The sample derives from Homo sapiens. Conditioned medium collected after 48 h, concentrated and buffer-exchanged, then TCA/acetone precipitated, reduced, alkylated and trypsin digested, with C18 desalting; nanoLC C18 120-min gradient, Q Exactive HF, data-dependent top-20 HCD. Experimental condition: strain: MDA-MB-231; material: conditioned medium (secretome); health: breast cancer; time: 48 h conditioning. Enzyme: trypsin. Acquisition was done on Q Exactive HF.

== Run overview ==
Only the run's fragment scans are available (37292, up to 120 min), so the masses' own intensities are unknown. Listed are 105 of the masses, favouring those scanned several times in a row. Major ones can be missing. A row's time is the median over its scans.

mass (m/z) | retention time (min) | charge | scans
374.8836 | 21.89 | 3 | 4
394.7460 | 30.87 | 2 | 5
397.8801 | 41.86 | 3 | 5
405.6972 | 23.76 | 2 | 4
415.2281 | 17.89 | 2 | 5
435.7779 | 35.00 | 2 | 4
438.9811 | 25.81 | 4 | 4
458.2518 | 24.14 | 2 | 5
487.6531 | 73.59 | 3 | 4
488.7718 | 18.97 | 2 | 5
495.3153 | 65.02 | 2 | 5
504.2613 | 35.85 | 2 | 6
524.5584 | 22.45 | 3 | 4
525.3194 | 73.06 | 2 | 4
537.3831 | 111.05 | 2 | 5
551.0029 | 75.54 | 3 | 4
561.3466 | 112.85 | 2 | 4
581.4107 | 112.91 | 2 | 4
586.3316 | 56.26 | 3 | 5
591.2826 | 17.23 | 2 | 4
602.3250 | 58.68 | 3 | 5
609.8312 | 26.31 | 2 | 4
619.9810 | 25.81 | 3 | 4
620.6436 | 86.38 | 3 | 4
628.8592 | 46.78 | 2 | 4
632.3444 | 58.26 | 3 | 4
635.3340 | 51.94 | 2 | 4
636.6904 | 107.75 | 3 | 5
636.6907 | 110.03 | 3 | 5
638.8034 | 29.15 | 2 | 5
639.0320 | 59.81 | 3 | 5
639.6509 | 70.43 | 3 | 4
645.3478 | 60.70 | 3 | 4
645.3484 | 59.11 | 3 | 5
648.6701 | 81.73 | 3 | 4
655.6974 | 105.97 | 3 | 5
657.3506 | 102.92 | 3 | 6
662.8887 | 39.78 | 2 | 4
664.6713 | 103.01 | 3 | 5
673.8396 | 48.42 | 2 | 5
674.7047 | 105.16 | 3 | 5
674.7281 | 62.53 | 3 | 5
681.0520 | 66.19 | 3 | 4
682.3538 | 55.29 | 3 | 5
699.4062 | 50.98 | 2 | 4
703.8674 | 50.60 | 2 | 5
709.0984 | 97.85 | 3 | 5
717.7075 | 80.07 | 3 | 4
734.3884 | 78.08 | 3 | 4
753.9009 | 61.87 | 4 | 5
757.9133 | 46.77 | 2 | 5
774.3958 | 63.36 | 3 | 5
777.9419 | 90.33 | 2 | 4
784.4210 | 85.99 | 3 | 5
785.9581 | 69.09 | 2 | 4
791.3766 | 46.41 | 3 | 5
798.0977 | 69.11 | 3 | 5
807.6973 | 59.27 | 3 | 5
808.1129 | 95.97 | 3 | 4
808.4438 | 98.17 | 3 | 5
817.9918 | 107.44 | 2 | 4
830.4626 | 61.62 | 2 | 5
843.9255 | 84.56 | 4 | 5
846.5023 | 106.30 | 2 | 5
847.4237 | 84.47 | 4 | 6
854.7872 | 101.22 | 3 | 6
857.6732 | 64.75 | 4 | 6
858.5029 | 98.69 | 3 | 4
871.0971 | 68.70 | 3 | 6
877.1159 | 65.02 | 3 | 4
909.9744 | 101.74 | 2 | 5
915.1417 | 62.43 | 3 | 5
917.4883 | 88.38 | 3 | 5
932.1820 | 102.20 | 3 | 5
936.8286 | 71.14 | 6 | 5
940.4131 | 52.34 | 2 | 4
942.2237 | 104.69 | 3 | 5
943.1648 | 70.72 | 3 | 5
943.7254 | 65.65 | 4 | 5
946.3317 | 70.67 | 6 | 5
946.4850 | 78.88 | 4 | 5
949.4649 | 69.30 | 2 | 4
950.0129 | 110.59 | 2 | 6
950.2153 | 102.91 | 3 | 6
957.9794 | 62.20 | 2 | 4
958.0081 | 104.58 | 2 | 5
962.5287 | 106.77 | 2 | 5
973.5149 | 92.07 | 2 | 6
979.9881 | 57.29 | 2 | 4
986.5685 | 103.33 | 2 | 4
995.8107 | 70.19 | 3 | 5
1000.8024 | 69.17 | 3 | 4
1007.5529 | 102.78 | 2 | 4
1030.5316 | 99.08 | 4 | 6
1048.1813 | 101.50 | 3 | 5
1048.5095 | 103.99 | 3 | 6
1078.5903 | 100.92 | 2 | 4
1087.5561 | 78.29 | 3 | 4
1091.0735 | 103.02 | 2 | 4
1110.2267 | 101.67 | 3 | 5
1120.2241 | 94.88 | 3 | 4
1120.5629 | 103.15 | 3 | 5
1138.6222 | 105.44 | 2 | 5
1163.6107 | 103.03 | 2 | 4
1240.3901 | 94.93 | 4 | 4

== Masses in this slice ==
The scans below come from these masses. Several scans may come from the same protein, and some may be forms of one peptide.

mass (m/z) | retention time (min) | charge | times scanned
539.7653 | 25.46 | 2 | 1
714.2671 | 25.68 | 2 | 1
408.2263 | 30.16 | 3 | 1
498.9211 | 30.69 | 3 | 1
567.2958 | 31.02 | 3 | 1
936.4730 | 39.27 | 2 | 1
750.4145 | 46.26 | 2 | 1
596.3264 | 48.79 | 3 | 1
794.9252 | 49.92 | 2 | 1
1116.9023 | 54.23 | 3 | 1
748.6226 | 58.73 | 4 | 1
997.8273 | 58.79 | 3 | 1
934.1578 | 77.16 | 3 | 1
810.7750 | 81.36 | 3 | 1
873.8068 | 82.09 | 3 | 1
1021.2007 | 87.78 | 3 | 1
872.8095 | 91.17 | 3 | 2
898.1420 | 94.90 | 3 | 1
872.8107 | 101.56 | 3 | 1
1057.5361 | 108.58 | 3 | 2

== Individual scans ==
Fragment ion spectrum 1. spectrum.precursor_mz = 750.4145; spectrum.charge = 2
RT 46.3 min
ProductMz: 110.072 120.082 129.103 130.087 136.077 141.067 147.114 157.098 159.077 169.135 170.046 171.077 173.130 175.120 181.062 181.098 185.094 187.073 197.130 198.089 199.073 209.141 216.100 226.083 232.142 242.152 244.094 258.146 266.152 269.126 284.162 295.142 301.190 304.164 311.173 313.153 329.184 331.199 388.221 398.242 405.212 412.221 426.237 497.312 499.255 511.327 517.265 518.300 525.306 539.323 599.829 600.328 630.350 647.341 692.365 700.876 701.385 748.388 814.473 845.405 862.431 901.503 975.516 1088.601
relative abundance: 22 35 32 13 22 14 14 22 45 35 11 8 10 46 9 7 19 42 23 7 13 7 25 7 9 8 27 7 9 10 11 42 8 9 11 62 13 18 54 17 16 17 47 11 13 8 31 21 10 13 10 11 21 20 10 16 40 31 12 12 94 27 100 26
Peptide: VPSQLLNTELTER
Confidence: 99%
Protein: Peroxidasin homolog (PXDN, Q92626)
Interpreted peaks: 175.120 y1, 304.164 y2, 405.212 y3, 518.300 y4, 647.341 y5, 748.388 y6, 862.431 y7, 975.516 y8, 1088.601 y9, 700.876 y12++, 197.130 b2, 284.162 b3, 412.221 b4, 525.306 b5, 845.405 y7-NH3, 599.829 y10-H2O++, 692.365 y12-NH3++, 266.152 b3-H2O, 169.135 a2, 497.312 a5, 295.142 int PSQ-H2O, 311.173 int SQL-H2O, 313.153 int PSQ, 329.184 int SQL, 426.237 int PSQL, 539.323 int PSQLL, 600.328 y10-H2O++ isotope
Further peaks fit a co-eluting peptide: DAGEGGLSLAIEGPSK [z=2] - 147.114 y1, 187.073 b2, 244.094 b3, 331.199 y3, 388.221 y4, 517.265 y5, 630.350 y6, 701.385 y7, 814.473 y8, 901.503 y9

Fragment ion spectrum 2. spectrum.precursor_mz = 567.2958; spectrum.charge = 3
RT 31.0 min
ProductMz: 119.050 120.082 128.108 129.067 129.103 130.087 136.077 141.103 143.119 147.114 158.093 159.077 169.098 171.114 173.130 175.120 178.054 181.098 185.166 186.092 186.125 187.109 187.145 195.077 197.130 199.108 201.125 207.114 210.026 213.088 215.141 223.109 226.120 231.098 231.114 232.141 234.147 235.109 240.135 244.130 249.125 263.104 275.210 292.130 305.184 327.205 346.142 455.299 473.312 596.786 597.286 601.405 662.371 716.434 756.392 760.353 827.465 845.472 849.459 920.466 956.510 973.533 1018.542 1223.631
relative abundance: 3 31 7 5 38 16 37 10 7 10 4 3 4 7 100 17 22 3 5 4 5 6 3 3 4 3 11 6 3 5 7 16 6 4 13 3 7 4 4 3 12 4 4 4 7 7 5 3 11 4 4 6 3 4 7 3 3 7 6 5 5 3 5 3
Peptide: SLEFSYQEDKPTKK
Confidence: 99%
Protein: Peroxidasin homolog (PXDN, Q92626)
Interpreted peaks: 147.114 y1, 275.210 y2, 473.312 y4, 601.405 y5, 716.434 y6, 845.472 y7, 973.533 y8, 1223.631 y10, 201.125 b2, 129.103 y1-H2O, 130.087 y1-NH3, 455.299 y4-H2O, 827.465 y7-H2O, 956.510 y8-NH3, 173.130 a2, 171.114 int PT-CO, 181.098 int PT-H2O, 199.108 int PT, 207.114 int FS-CO, 235.109 int FS, 244.130 int DK, 292.130 int YQ, 327.205 int KPT, 120.082 F immonium, 136.077 Y immonium

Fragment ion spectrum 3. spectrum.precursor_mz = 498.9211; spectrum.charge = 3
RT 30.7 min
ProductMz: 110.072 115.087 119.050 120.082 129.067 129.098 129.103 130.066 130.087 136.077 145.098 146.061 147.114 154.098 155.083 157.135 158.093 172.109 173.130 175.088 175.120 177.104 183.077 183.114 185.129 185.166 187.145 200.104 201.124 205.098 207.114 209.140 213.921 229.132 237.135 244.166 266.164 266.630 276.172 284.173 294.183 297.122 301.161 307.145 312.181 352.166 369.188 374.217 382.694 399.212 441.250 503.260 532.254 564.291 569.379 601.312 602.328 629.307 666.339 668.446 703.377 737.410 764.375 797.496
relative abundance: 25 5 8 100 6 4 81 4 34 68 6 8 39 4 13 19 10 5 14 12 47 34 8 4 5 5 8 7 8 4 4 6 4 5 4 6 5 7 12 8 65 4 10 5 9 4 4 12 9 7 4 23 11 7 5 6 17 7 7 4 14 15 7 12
Peptide: YPRDPYTVEQAR
Confidence: 99%
Protein: Peroxidasin homolog (PXDN, Q92626)
Interpreted peaks: 175.120 y1, 374.217 y3, 503.260 y4, 602.328 y5, 703.377 y6, 666.339 y11++, 532.254 b4, 266.630 b4++, 629.307 b5, 158.093 y1-NH3, 229.132 y2-NH3, 399.212 b3-H2O, 601.312 a5, 369.188 int PRD, 136.077 Y immonium

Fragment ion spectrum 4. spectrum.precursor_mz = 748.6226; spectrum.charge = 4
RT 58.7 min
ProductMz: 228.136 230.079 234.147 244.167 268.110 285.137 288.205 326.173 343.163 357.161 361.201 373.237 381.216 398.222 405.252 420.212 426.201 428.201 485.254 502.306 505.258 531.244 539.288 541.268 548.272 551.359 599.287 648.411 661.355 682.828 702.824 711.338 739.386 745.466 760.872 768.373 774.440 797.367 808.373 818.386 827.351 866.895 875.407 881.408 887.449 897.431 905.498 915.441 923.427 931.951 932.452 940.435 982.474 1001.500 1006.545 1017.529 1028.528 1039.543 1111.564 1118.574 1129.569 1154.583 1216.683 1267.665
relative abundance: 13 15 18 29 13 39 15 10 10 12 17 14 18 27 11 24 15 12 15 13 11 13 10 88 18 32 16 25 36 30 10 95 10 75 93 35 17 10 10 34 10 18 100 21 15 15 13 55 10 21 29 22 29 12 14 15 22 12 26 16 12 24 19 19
Peptide: FHISPEGFLTINDVGPADAGRYEC(cam)VAR
Confidence: 95%
Protein: Peroxidasin homolog (PXDN, Q92626)
Interpreted peaks: 505.258 y4, 797.367 y6, 541.268 y9++, 682.828 y12++, 760.872 y14++, 818.386 y15++, 875.407 y16++, 931.951 y17++, 982.474 y18++, 285.137 b2, 398.222 b3, 485.254 b4, 768.373 b7, 915.441 b8, 1028.528 b9, 1129.569 b10, 702.824 y13-NH3++, 866.895 y16-NH3++, 897.431 b8-H2O, 1111.564 b10-H2O, 887.449 a8, 228.136 int IN, 230.079 int ND, 343.163 int IND, 932.452 y17++ isotope

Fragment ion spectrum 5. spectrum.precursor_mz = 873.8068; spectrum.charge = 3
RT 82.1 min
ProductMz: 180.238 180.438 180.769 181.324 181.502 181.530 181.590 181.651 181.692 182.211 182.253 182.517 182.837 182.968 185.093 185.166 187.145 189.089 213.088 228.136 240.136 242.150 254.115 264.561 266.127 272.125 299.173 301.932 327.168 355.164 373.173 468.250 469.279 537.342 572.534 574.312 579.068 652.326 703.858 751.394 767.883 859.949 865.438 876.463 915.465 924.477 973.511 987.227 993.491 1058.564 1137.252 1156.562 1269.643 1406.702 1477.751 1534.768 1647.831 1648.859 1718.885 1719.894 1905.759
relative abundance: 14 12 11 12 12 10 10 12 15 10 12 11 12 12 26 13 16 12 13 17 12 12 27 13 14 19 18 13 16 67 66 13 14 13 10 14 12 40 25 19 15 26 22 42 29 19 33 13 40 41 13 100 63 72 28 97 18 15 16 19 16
Peptide: STTTIGLVQALGAHLYQNVFAC(cam)VR
Confidence: 99%
Protein: C-1-tetrahydrofolate synthase, cytoplasmic (MTHFD1, P11586)
Interpreted peaks: 652.326 y5, 751.394 y6, 865.438 y7, 993.491 y8, 1156.562 y9, 1269.643 y10, 1406.702 y11, 703.858 y11++, 1477.751 y12, 1534.768 y13, 767.883 y13++, 1647.831 y14, 1718.885 y15, 859.949 y15++, 973.511 y17++, 1058.564 y19++, 189.089 b2, 915.465 y16-NH3++, 272.125 b3-H2O, 373.173 b4-H2O, 228.136 int VQ, 242.150 int ALG, 266.127 int GAH, 299.173 int VQA, 1719.894 y15 isotope

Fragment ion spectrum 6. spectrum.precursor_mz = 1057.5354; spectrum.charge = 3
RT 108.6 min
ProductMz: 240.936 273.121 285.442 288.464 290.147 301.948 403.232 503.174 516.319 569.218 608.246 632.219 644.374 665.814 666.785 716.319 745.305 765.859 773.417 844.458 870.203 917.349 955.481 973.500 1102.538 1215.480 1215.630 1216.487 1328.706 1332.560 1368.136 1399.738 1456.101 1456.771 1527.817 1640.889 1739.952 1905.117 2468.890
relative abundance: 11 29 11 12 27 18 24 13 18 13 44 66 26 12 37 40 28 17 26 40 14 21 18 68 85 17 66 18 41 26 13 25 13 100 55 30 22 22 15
Peptide: (cam)-SQDDEIGDGTTGVVVLAGALLEEAEQLLDR
Confidence: 15%
Not ruled out: SQD(cam)DEIGDGTTGVVVLAGALLEEAEQLLDR [10%]; SQDD(cam)EIGDGTTGVVVLAGALLEEAEQLLDR [10%]
The site of the modification is ambiguous.
Protein: T-complex protein 1 subunit epsilon (CCT5, P48643), if the peptide is right
Interpreted peaks for the first candidate: 290.147 y2, 403.232 y3, 516.319 y4, 644.374 y5, 773.417 y6, 844.458 y7, 973.500 y8, 1102.538 y9, 1215.630 y10, 1328.706 y11, 1399.738 y12, 1456.771 y13, 1527.817 y14, 1640.889 y15, 1739.952 y16, 273.121 b2, 503.174 b4, 632.219 b5, 745.305 b6, 917.349 b8, 1332.560 b13, 955.481 y8-H2O, 1215.480 b12-H2O, 1216.487 b12-H2O isotope

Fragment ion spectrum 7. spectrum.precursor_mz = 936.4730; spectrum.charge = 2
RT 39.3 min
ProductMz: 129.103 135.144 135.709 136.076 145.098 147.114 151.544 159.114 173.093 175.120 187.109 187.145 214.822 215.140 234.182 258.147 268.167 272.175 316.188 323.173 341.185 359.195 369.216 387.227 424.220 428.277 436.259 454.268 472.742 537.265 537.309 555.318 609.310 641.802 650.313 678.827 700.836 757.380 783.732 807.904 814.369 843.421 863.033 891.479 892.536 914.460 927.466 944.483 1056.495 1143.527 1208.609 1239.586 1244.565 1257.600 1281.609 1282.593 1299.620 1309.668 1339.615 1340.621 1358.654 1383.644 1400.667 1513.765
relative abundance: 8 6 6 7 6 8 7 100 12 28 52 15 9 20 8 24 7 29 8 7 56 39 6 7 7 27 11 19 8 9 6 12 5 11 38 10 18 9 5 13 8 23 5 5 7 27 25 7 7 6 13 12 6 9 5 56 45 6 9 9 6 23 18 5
Peptide: SVATITPEELNC(cam)ERPR
Confidence: 99%
Protein: Peroxidasin homolog (PXDN, Q92626)
Interpreted peaks: 175.120 y1, 272.175 y2, 428.277 y3, 944.483 y7, 537.265 y8++, 1299.620 y10, 650.313 y10++, 1400.667 y11, 700.836 y11++, 1513.765 y12, 757.380 y12++, 807.904 y13++, 843.421 y14++, 187.109 b2, 258.147 b3, 359.195 b4, 814.369 y6-NH3, 1056.495 y8-NH3, 1281.609 y10-H2O, 1282.593 y10-NH3, 641.802 y10-NH3++, 1383.644 y11-NH3, 341.185 b4-H2O, 454.268 b5-H2O, 555.318 b6-H2O, 159.114 a2, 927.466 precursor-H2O++, 145.098 int AT-CO, 173.093 int AT, 187.145 int TI-CO, 215.140 int TI, 316.188 int TIT, 387.227 int ATIT

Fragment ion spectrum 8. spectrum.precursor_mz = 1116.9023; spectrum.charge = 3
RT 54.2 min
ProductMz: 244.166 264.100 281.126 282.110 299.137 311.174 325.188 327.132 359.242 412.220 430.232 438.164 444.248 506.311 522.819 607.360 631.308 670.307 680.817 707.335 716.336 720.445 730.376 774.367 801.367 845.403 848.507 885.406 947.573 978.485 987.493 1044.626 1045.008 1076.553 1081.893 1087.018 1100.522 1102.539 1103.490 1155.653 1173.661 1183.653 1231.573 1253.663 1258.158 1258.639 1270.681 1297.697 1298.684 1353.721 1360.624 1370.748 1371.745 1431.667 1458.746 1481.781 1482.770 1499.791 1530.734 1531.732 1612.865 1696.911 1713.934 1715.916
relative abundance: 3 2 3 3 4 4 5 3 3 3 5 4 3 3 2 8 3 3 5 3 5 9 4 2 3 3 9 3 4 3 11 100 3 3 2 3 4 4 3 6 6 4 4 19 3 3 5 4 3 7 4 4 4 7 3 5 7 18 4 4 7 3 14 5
Peptide: TDPTTLTDEEINRFARLDIDPETITWQR at M+2
Confidence: 35%
Protein: C-1-tetrahydrofolate synthase, cytoplasmic (MTHFD1, P11586), if the peptide is right
Interpreted peaks: 1258.639 y10, 1713.934 y14, 730.376 b7, 845.403 b8, 1103.490 b10, 987.493 b17++, 1045.008 b18++, 978.485 b17-H2O++

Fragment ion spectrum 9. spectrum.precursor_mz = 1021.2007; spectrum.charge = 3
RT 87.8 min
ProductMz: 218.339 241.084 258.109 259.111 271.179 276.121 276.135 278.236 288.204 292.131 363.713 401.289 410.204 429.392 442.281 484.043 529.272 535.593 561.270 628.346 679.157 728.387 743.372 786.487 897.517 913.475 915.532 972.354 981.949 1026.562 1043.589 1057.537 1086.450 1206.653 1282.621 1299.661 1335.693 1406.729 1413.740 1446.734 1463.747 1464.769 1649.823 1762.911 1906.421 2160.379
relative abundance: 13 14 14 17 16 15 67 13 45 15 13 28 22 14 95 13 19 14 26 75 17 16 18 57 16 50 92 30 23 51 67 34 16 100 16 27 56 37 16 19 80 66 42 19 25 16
Peptide: FQLGDPTLNALEIWGAEYQESNALLLR
Confidence: 99%
Protein: Phosphoribosylformylglycinamidine synthase (PFAS, O15067)
Interpreted peaks: 288.204 y2, 401.289 y3, 786.487 y7, 915.532 y8, 1043.589 y9, 1206.653 y10, 1335.693 y11, 1406.729 y12, 1463.747 y13, 1649.823 y14, 1762.911 y15, 276.135 b2, 561.270 b5, 1057.537 b10, 1299.661 b12, 271.179 y2-NH3, 897.517 y8-H2O, 1026.562 y9-NH3, 1446.734 y13-NH3, 259.111 b2-NH3, 258.109 int QE, 292.131 int YQ

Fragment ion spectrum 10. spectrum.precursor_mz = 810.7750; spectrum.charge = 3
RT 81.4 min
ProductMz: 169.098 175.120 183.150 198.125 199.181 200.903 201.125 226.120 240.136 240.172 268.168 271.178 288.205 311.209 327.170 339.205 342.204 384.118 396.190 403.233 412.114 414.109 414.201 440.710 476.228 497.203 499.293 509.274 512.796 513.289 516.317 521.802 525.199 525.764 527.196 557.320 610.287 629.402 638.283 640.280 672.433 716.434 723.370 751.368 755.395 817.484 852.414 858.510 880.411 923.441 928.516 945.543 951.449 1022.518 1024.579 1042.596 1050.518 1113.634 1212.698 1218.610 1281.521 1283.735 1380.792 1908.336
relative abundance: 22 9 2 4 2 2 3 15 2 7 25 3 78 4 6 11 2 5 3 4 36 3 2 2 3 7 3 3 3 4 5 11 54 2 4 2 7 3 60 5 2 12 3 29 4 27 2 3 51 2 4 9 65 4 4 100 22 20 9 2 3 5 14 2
Peptide: C(pyrocam)MHLLLEAVPAVAPQTSILDLR
Confidence: 70%
Protein: Peroxidasin homolog (PXDN, Q92626), if the peptide is right
Interpreted peaks: 175.120 y1, 288.205 y2, 403.233 y3, 516.317 y4, 629.402 y5, 716.434 y6, 817.484 y7, 945.543 y8, 1042.596 y9, 521.802 y9++, 1113.634 y10, 557.320 y10++, 1212.698 y11, 1283.735 y12, 1380.792 y13, 412.114 b3, 525.199 b4, 638.283 b5, 751.368 b6, 880.411 b7, 440.710 b7++, 951.449 b8, 476.228 b8++, 1050.518 b9, 525.764 b9++, 1218.610 b11, 271.178 y2-NH3, 499.293 y4-NH3, 928.516 y8-NH3, 1024.579 y9-H2O, 512.796 y9-H2O++, 513.289 y9-NH3++, 384.118 a3, 497.203 a4, 610.287 a5, 723.370 a6, 852.414 a7, 1022.518 a9, 169.098 int PA, 198.125 int PQ-CO, 201.125 int SI, 226.120 int PQ, 268.168 int AVP, 327.170 int PQT, 339.205 int AVPA, 342.204 int ILD, 414.201 int PQTS

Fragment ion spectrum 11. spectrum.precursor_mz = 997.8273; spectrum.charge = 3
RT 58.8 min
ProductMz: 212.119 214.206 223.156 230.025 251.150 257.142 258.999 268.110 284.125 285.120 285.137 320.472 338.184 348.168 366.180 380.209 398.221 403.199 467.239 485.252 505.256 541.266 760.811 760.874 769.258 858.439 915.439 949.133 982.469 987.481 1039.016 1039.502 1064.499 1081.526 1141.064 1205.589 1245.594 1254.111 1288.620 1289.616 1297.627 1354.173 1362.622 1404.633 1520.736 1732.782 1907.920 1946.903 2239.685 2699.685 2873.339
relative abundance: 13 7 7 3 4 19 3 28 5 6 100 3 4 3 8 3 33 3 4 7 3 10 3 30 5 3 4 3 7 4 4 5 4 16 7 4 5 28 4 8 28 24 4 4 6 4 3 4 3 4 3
The same neutral mass as scan 4, in a different charge state and at about the same time. Recurring here: that scan's b2, b3, b4, b8, y4, y9++, y14++ and y18++.
Peptide: FHISPEGFLTINDVGPADAGRYEC(cam)VAR
Confidence: 90%
Protein: Peroxidasin homolog (PXDN, Q92626)
Interpreted peaks: 505.256 y4, 1081.526 y9, 541.266 y9++, 1520.736 y14, 760.874 y14++, 982.469 y18++, 1039.016 y19++, 1141.064 y21++, 1205.589 y22++, 1254.111 y23++, 1297.627 y24++, 1354.173 y25++, 285.137 b2, 398.221 b3, 485.252 b4, 915.439 b8, 1064.499 y9-NH3, 1404.633 y13-NH3, 1732.782 y16-NH3, 1946.903 y18-NH3, 1245.594 y23-NH3++, 1288.620 y24-H2O++, 380.209 b3-H2O, 467.239 b4-H2O, 257.142 a2, 223.156 int HI-CO, 251.150 int HI, 284.125 int PEG, 338.184 int HIS

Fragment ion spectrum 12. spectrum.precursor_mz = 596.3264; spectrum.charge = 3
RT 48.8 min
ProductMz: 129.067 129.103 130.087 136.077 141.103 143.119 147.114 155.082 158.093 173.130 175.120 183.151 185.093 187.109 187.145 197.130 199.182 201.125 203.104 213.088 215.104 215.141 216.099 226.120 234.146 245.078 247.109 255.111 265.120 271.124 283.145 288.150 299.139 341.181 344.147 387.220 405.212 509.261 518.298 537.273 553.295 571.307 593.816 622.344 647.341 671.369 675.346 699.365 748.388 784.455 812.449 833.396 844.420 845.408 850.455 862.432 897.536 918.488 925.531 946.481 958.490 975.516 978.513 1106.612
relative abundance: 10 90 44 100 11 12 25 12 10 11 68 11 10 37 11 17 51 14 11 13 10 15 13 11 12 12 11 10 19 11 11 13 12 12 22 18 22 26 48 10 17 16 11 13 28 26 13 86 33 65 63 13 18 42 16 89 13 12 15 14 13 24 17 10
Relative to scan 1, the neutral mass is about 287.14 Da heavier. Recurring here: that scan's y1, y3, y4, y5, y6, y7 and y8. Shifted by that mass: that scan's b3 to 571.307 (b5 here), b4 to 699.365 (b6 here), b5 to 812.449 (b7 here).
Peptide: MRVPSQLLNTELTER
Confidence: 99%
Protein: Peroxidasin homolog (PXDN, Q92626)
Interpreted peaks: 175.120 y1, 405.212 y3, 518.298 y4, 647.341 y5, 748.388 y6, 862.432 y7, 975.516 y8, 288.150 b2, 387.220 b3, 571.307 b5, 699.365 b6, 812.449 b7, 925.531 b8, 158.093 y1-NH3, 844.420 y7-H2O, 845.408 y7-NH3, 958.490 y8-NH3, 271.124 b2-NH3, 553.295 b5-H2O, 341.181 b6-H2O++, 671.369 a6, 784.455 a7, 897.536 a8, 185.093 int PS, 187.145 int LT-CO, 197.130 int VP, 215.141 int LT, 216.099 int SQ
Further peaks fit a co-eluting peptide: IIVDELKQEVISTSSK [z=3] - 147.114 y1, 234.146 y2, 509.261 y5, 622.344 y6, 850.455 y8, 978.513 y9, 1106.612 y10

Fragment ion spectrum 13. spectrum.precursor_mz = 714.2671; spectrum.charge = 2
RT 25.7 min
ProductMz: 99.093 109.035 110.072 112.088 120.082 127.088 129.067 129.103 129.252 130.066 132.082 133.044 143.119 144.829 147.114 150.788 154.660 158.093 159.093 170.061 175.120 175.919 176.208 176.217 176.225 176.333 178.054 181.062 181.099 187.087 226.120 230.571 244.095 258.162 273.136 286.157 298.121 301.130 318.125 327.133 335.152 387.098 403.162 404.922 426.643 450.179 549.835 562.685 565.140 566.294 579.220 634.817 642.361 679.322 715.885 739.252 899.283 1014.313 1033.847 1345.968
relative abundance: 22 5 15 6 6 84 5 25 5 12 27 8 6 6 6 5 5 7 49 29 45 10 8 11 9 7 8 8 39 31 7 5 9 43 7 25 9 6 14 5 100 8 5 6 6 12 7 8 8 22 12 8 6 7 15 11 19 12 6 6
Peptide: VWQDC(cam)C(cam)EDC(cam)R
Confidence: 98%
Protein: Peroxidasin homolog (PXDN, Q92626)
Interpreted peaks: 175.120 y1, 335.152 y2, 450.179 y3, 579.220 y4, 739.252 y5, 899.283 y6, 1014.313 y7, 286.157 b2, 158.093 y1-NH3, 318.125 y2-NH3, 562.685 y8-H2O++, 258.162 a2, 565.140 int DC(cam)C(cam)E, 112.088 R-NH3 immonium, 133.044 C(cam) immonium, 159.093 W immonium

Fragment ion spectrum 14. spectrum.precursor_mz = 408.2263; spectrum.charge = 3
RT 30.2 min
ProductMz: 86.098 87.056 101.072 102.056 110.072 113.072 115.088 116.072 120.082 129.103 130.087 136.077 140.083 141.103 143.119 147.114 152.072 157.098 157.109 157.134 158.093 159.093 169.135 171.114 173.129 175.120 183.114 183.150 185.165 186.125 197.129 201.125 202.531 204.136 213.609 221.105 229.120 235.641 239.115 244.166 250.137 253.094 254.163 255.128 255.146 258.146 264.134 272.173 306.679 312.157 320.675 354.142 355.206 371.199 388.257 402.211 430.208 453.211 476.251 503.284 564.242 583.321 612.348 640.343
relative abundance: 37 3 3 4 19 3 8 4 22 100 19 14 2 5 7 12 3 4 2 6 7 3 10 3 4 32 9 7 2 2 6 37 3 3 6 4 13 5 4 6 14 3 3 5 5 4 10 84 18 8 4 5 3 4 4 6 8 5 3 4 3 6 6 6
Peptide: GDRTPLPVDPR
Confidence: 99%
Protein: Peroxidasin homolog (PXDN, Q92626)
Interpreted peaks: 175.120 y1, 272.173 y2, 583.321 y5, 430.208 b4, 264.134 b5++, 640.343 b6, 320.675 b6++, 476.251 b9++, 157.109 y1-H2O, 158.093 y1-NH3, 254.163 y2-H2O, 255.146 y2-NH3, 255.128 b5-H2O++, 402.211 a4, 612.348 a6, 312.157 int PVD, 86.098 L/I immonium

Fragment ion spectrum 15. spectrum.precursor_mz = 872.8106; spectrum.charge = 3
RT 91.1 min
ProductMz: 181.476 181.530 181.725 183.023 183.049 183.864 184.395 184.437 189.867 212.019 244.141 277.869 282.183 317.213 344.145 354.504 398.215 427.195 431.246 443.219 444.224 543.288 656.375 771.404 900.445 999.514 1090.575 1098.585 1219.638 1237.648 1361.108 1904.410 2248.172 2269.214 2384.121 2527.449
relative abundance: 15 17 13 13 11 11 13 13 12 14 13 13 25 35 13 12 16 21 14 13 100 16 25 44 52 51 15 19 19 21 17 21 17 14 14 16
Peptide: LYGSTLNIDLFPALVVEDLVPGS(fo)R
Confidence: 35%
Protein: Peroxidasin homolog (PXDN, Q92626), if the peptide is right
Interpreted peaks: 444.224 y4, 543.288 y5, 656.375 y6, 771.404 y7, 900.445 y8, 999.514 y9, 1098.585 y10, 1090.575 b10, 1237.648 b11, 427.195 y4-NH3, 1219.638 b11-H2O, 282.183 int PAL, 344.145 int VED

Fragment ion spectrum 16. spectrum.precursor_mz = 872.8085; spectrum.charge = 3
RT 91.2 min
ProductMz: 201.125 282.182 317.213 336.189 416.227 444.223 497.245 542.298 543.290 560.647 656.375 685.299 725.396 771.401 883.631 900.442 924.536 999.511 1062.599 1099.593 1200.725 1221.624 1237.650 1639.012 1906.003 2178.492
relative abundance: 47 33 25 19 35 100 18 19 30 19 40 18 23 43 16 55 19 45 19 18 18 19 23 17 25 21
Peptide: LYGSTLNIDLFPALVVEDLVPGS(fo)R
Confidence: 35%
Protein: Peroxidasin homolog (PXDN, Q92626), if the peptide is right
Interpreted peaks: 444.223 y4, 543.290 y5, 656.375 y6, 771.401 y7, 900.442 y8, 999.511 y9, 1237.650 b11, 282.182 int PAL

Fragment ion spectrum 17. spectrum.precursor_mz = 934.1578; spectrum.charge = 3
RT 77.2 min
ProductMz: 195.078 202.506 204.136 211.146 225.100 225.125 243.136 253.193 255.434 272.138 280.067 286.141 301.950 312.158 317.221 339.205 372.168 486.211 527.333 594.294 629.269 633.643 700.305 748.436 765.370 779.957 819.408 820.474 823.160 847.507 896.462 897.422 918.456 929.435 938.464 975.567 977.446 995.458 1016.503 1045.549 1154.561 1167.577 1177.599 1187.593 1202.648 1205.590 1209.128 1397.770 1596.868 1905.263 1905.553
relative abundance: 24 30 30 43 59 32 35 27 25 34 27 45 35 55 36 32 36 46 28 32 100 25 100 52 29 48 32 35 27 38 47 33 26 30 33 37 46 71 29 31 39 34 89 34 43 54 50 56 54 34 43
Peptide: RN(deam)GQGDAPPTPLPTPVDLELEWVLGK
Confidence: 85%
Protein: Phosphoribosylformylglycinamidine synthase (PFAS, O15067)
Interpreted peaks: 204.136 y2, 317.221 y3, 1397.770 y12, 272.138 b2, 629.269 b6, 700.305 b7, 995.458 b10, 1205.590 b12, 977.446 b10-H2O, 1187.593 b12-H2O, 594.294 b12-H2O++, 1177.599 a12, 312.158 int PVD

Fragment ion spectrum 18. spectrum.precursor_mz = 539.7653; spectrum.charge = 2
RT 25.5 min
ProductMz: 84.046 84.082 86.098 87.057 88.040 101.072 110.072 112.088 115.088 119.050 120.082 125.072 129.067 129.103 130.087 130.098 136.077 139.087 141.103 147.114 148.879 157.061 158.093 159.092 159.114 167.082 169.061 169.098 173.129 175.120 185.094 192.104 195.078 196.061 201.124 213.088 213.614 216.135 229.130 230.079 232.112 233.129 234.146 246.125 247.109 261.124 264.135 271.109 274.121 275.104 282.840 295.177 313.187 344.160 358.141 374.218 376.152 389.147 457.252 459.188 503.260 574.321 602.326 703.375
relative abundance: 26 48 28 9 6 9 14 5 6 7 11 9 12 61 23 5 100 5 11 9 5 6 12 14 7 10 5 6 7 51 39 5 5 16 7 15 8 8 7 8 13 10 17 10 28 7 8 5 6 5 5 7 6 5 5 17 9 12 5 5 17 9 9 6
Against scan 3, this peptide measures about 416.23 Da lighter. Recurring here: that scan's y1, y3, y4, y5 and y6. Shifted by that mass: scan 3's b5 to 213.088 (b2 here).
Peptide: DPYTVEQAR
Confidence: 99%
Protein: Peroxidasin homolog (PXDN, Q92626)
Interpreted peaks: 175.120 y1, 374.218 y3, 503.260 y4, 602.326 y5, 703.375 y6, 213.088 b2, 376.152 b3, 158.093 y1-NH3, 229.130 y2-NH3, 195.078 b2-H2O, 358.141 b3-H2O, 459.188 b4-H2O, 88.040 a1, 185.094 a2, 84.046 E-H2O immonium, 101.072 Q immonium, 112.088 R-NH3 immonium, 136.077 Y immonium

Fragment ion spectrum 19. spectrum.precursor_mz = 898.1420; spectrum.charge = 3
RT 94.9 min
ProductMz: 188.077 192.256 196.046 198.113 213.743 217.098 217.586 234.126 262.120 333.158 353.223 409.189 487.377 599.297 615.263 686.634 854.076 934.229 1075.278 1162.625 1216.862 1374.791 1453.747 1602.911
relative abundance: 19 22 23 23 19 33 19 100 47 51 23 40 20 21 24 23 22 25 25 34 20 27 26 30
Peptide: NFFNAFYSVVELVEKDGSVSSLLK
Confidence: 60%
Protein: Ubiquitin thioesterase OTUB2 (OTUB2, Q96DC9), if the peptide is right
Interpreted peaks: 1374.791 y13, 1602.911 y15, 262.120 b2, 409.189 b3, 234.126 a2, 333.158 int FNA

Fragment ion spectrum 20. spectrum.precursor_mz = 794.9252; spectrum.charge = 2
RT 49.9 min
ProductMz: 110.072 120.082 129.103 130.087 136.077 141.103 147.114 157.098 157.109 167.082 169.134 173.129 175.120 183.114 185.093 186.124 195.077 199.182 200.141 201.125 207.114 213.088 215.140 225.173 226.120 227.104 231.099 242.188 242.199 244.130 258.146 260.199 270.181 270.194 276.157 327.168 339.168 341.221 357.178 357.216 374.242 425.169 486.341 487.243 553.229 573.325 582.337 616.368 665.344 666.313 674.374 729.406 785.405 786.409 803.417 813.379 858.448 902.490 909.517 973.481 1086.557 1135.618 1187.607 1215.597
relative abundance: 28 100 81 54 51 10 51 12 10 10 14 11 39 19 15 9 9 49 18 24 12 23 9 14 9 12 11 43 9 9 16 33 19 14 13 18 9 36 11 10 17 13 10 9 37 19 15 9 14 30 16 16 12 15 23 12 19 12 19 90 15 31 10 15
Peptide: RIPSGAFEDLENLK
Confidence: 99%
Protein: Peroxidasin homolog (PXDN, Q92626)
Interpreted peaks: 147.114 y1, 260.199 y2, 374.242 y3, 616.368 y5, 270.194 b2, 582.337 b6, 729.406 b7, 858.448 b8, 973.481 b9, 487.243 b9++, 1086.557 b10, 1215.597 b11, 129.103 y1-H2O, 130.087 y1-NH3, 242.188 y2-H2O, 357.216 y3-NH3, 242.199 a2, 1187.607 a11, 786.409 precursor-NH3++, 339.168 int LEN-H2O, 357.178 int LEN, 120.082 F immonium

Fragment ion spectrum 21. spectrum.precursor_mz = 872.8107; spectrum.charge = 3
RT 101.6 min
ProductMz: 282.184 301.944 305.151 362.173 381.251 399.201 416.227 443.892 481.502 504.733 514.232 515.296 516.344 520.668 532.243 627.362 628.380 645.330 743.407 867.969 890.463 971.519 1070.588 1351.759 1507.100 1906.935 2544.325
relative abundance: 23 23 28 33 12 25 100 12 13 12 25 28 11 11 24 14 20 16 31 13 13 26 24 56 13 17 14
Peptide: (fo)-LYGSTLNIDLFPALVVEDLVPGSR
Confidence: 40%
Protein: Peroxidasin homolog (PXDN, Q92626), if the peptide is right
Interpreted peaks: 416.227 y4, 515.296 y5, 628.380 y6, 743.407 y7, 971.519 y9, 1070.588 y10, 1351.759 y13, 305.151 b2, 362.173 b3, 890.463 b8, 399.201 y4-NH3, 532.243 b5-H2O, 645.330 b6-H2O, 282.184 int PAL, 381.251 int PALV

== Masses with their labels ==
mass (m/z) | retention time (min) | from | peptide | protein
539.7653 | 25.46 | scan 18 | DPYTVEQAR | PXDN
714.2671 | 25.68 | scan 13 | VWQDC(cam)C(cam)EDC(cam)R | PXDN
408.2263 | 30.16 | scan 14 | GDRTPLPVDPR | PXDN
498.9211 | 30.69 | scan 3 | YPRDPYTVEQAR | PXDN
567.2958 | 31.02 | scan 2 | SLEFSYQEDKPTKK | PXDN
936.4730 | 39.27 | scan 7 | SVATITPEELNC(cam)ERPR | PXDN
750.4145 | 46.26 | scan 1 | VPSQLLNTELTER | PXDN
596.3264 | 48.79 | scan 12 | MRVPSQLLNTELTER | PXDN
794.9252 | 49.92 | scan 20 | RIPSGAFEDLENLK | PXDN
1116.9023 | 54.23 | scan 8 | TDPTTLTDEEINRFARLDIDPETITWQR at M+2 (only a guess) | MTHFD1, if the peptide is right
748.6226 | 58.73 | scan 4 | FHISPEGFLTINDVGPADAGRYEC(cam)VAR | PXDN
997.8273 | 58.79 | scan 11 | FHISPEGFLTINDVGPADAGRYEC(cam)VAR | PXDN
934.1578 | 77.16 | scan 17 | RN(deam)GQGDAPPTPLPTPVDLELEWVLGK | PFAS
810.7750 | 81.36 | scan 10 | C(pyrocam)MHLLLEAVPAVAPQTSILDLR (uncertain) | PXDN, if the peptide is right
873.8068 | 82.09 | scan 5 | STTTIGLVQALGAHLYQNVFAC(cam)VR | MTHFD1
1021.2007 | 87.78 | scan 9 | FQLGDPTLNALEIWGAEYQESNALLLR | PFAS
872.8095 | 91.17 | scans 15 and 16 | LYGSTLNIDLFPALVVEDLVPGS(fo)R (only a guess) | PXDN, if the peptide is right
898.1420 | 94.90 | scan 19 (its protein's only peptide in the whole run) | NFFNAFYSVVELVEKDGSVSSLLK (uncertain) | OTUB2, if the peptide is right (rests on one peptide)
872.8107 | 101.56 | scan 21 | (fo)-LYGSTLNIDLFPALVVEDLVPGSR (only a guess) | PXDN, if the peptide is right
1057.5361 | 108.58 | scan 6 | (cam)-SQDDEIGDGTTGVVVLAGALLEEAEQLLDR (only a guess) | CCT5, if the peptide is right

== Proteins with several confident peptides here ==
- Scans 1, 2, 3, 4, 7, 11, 12, 13, 14, 18 and 20: 10 peptides of Peroxidasin homolog (PXDN, Q92626). These scans cover residues 100-113, 232-247, 378-388, 571-597, 663-674, 1128-1142, 1311-1320 and 1337-1350 of its 1479 residues. Scans 10, 15, 16 and 21 may belong here too.
- Scans 9 and 17: 2 peptides of Phosphoribosylformylglycinamidine synthase (PFAS, O15067). These scans cover residues 542-568 and 610-635 of its 1338 residues.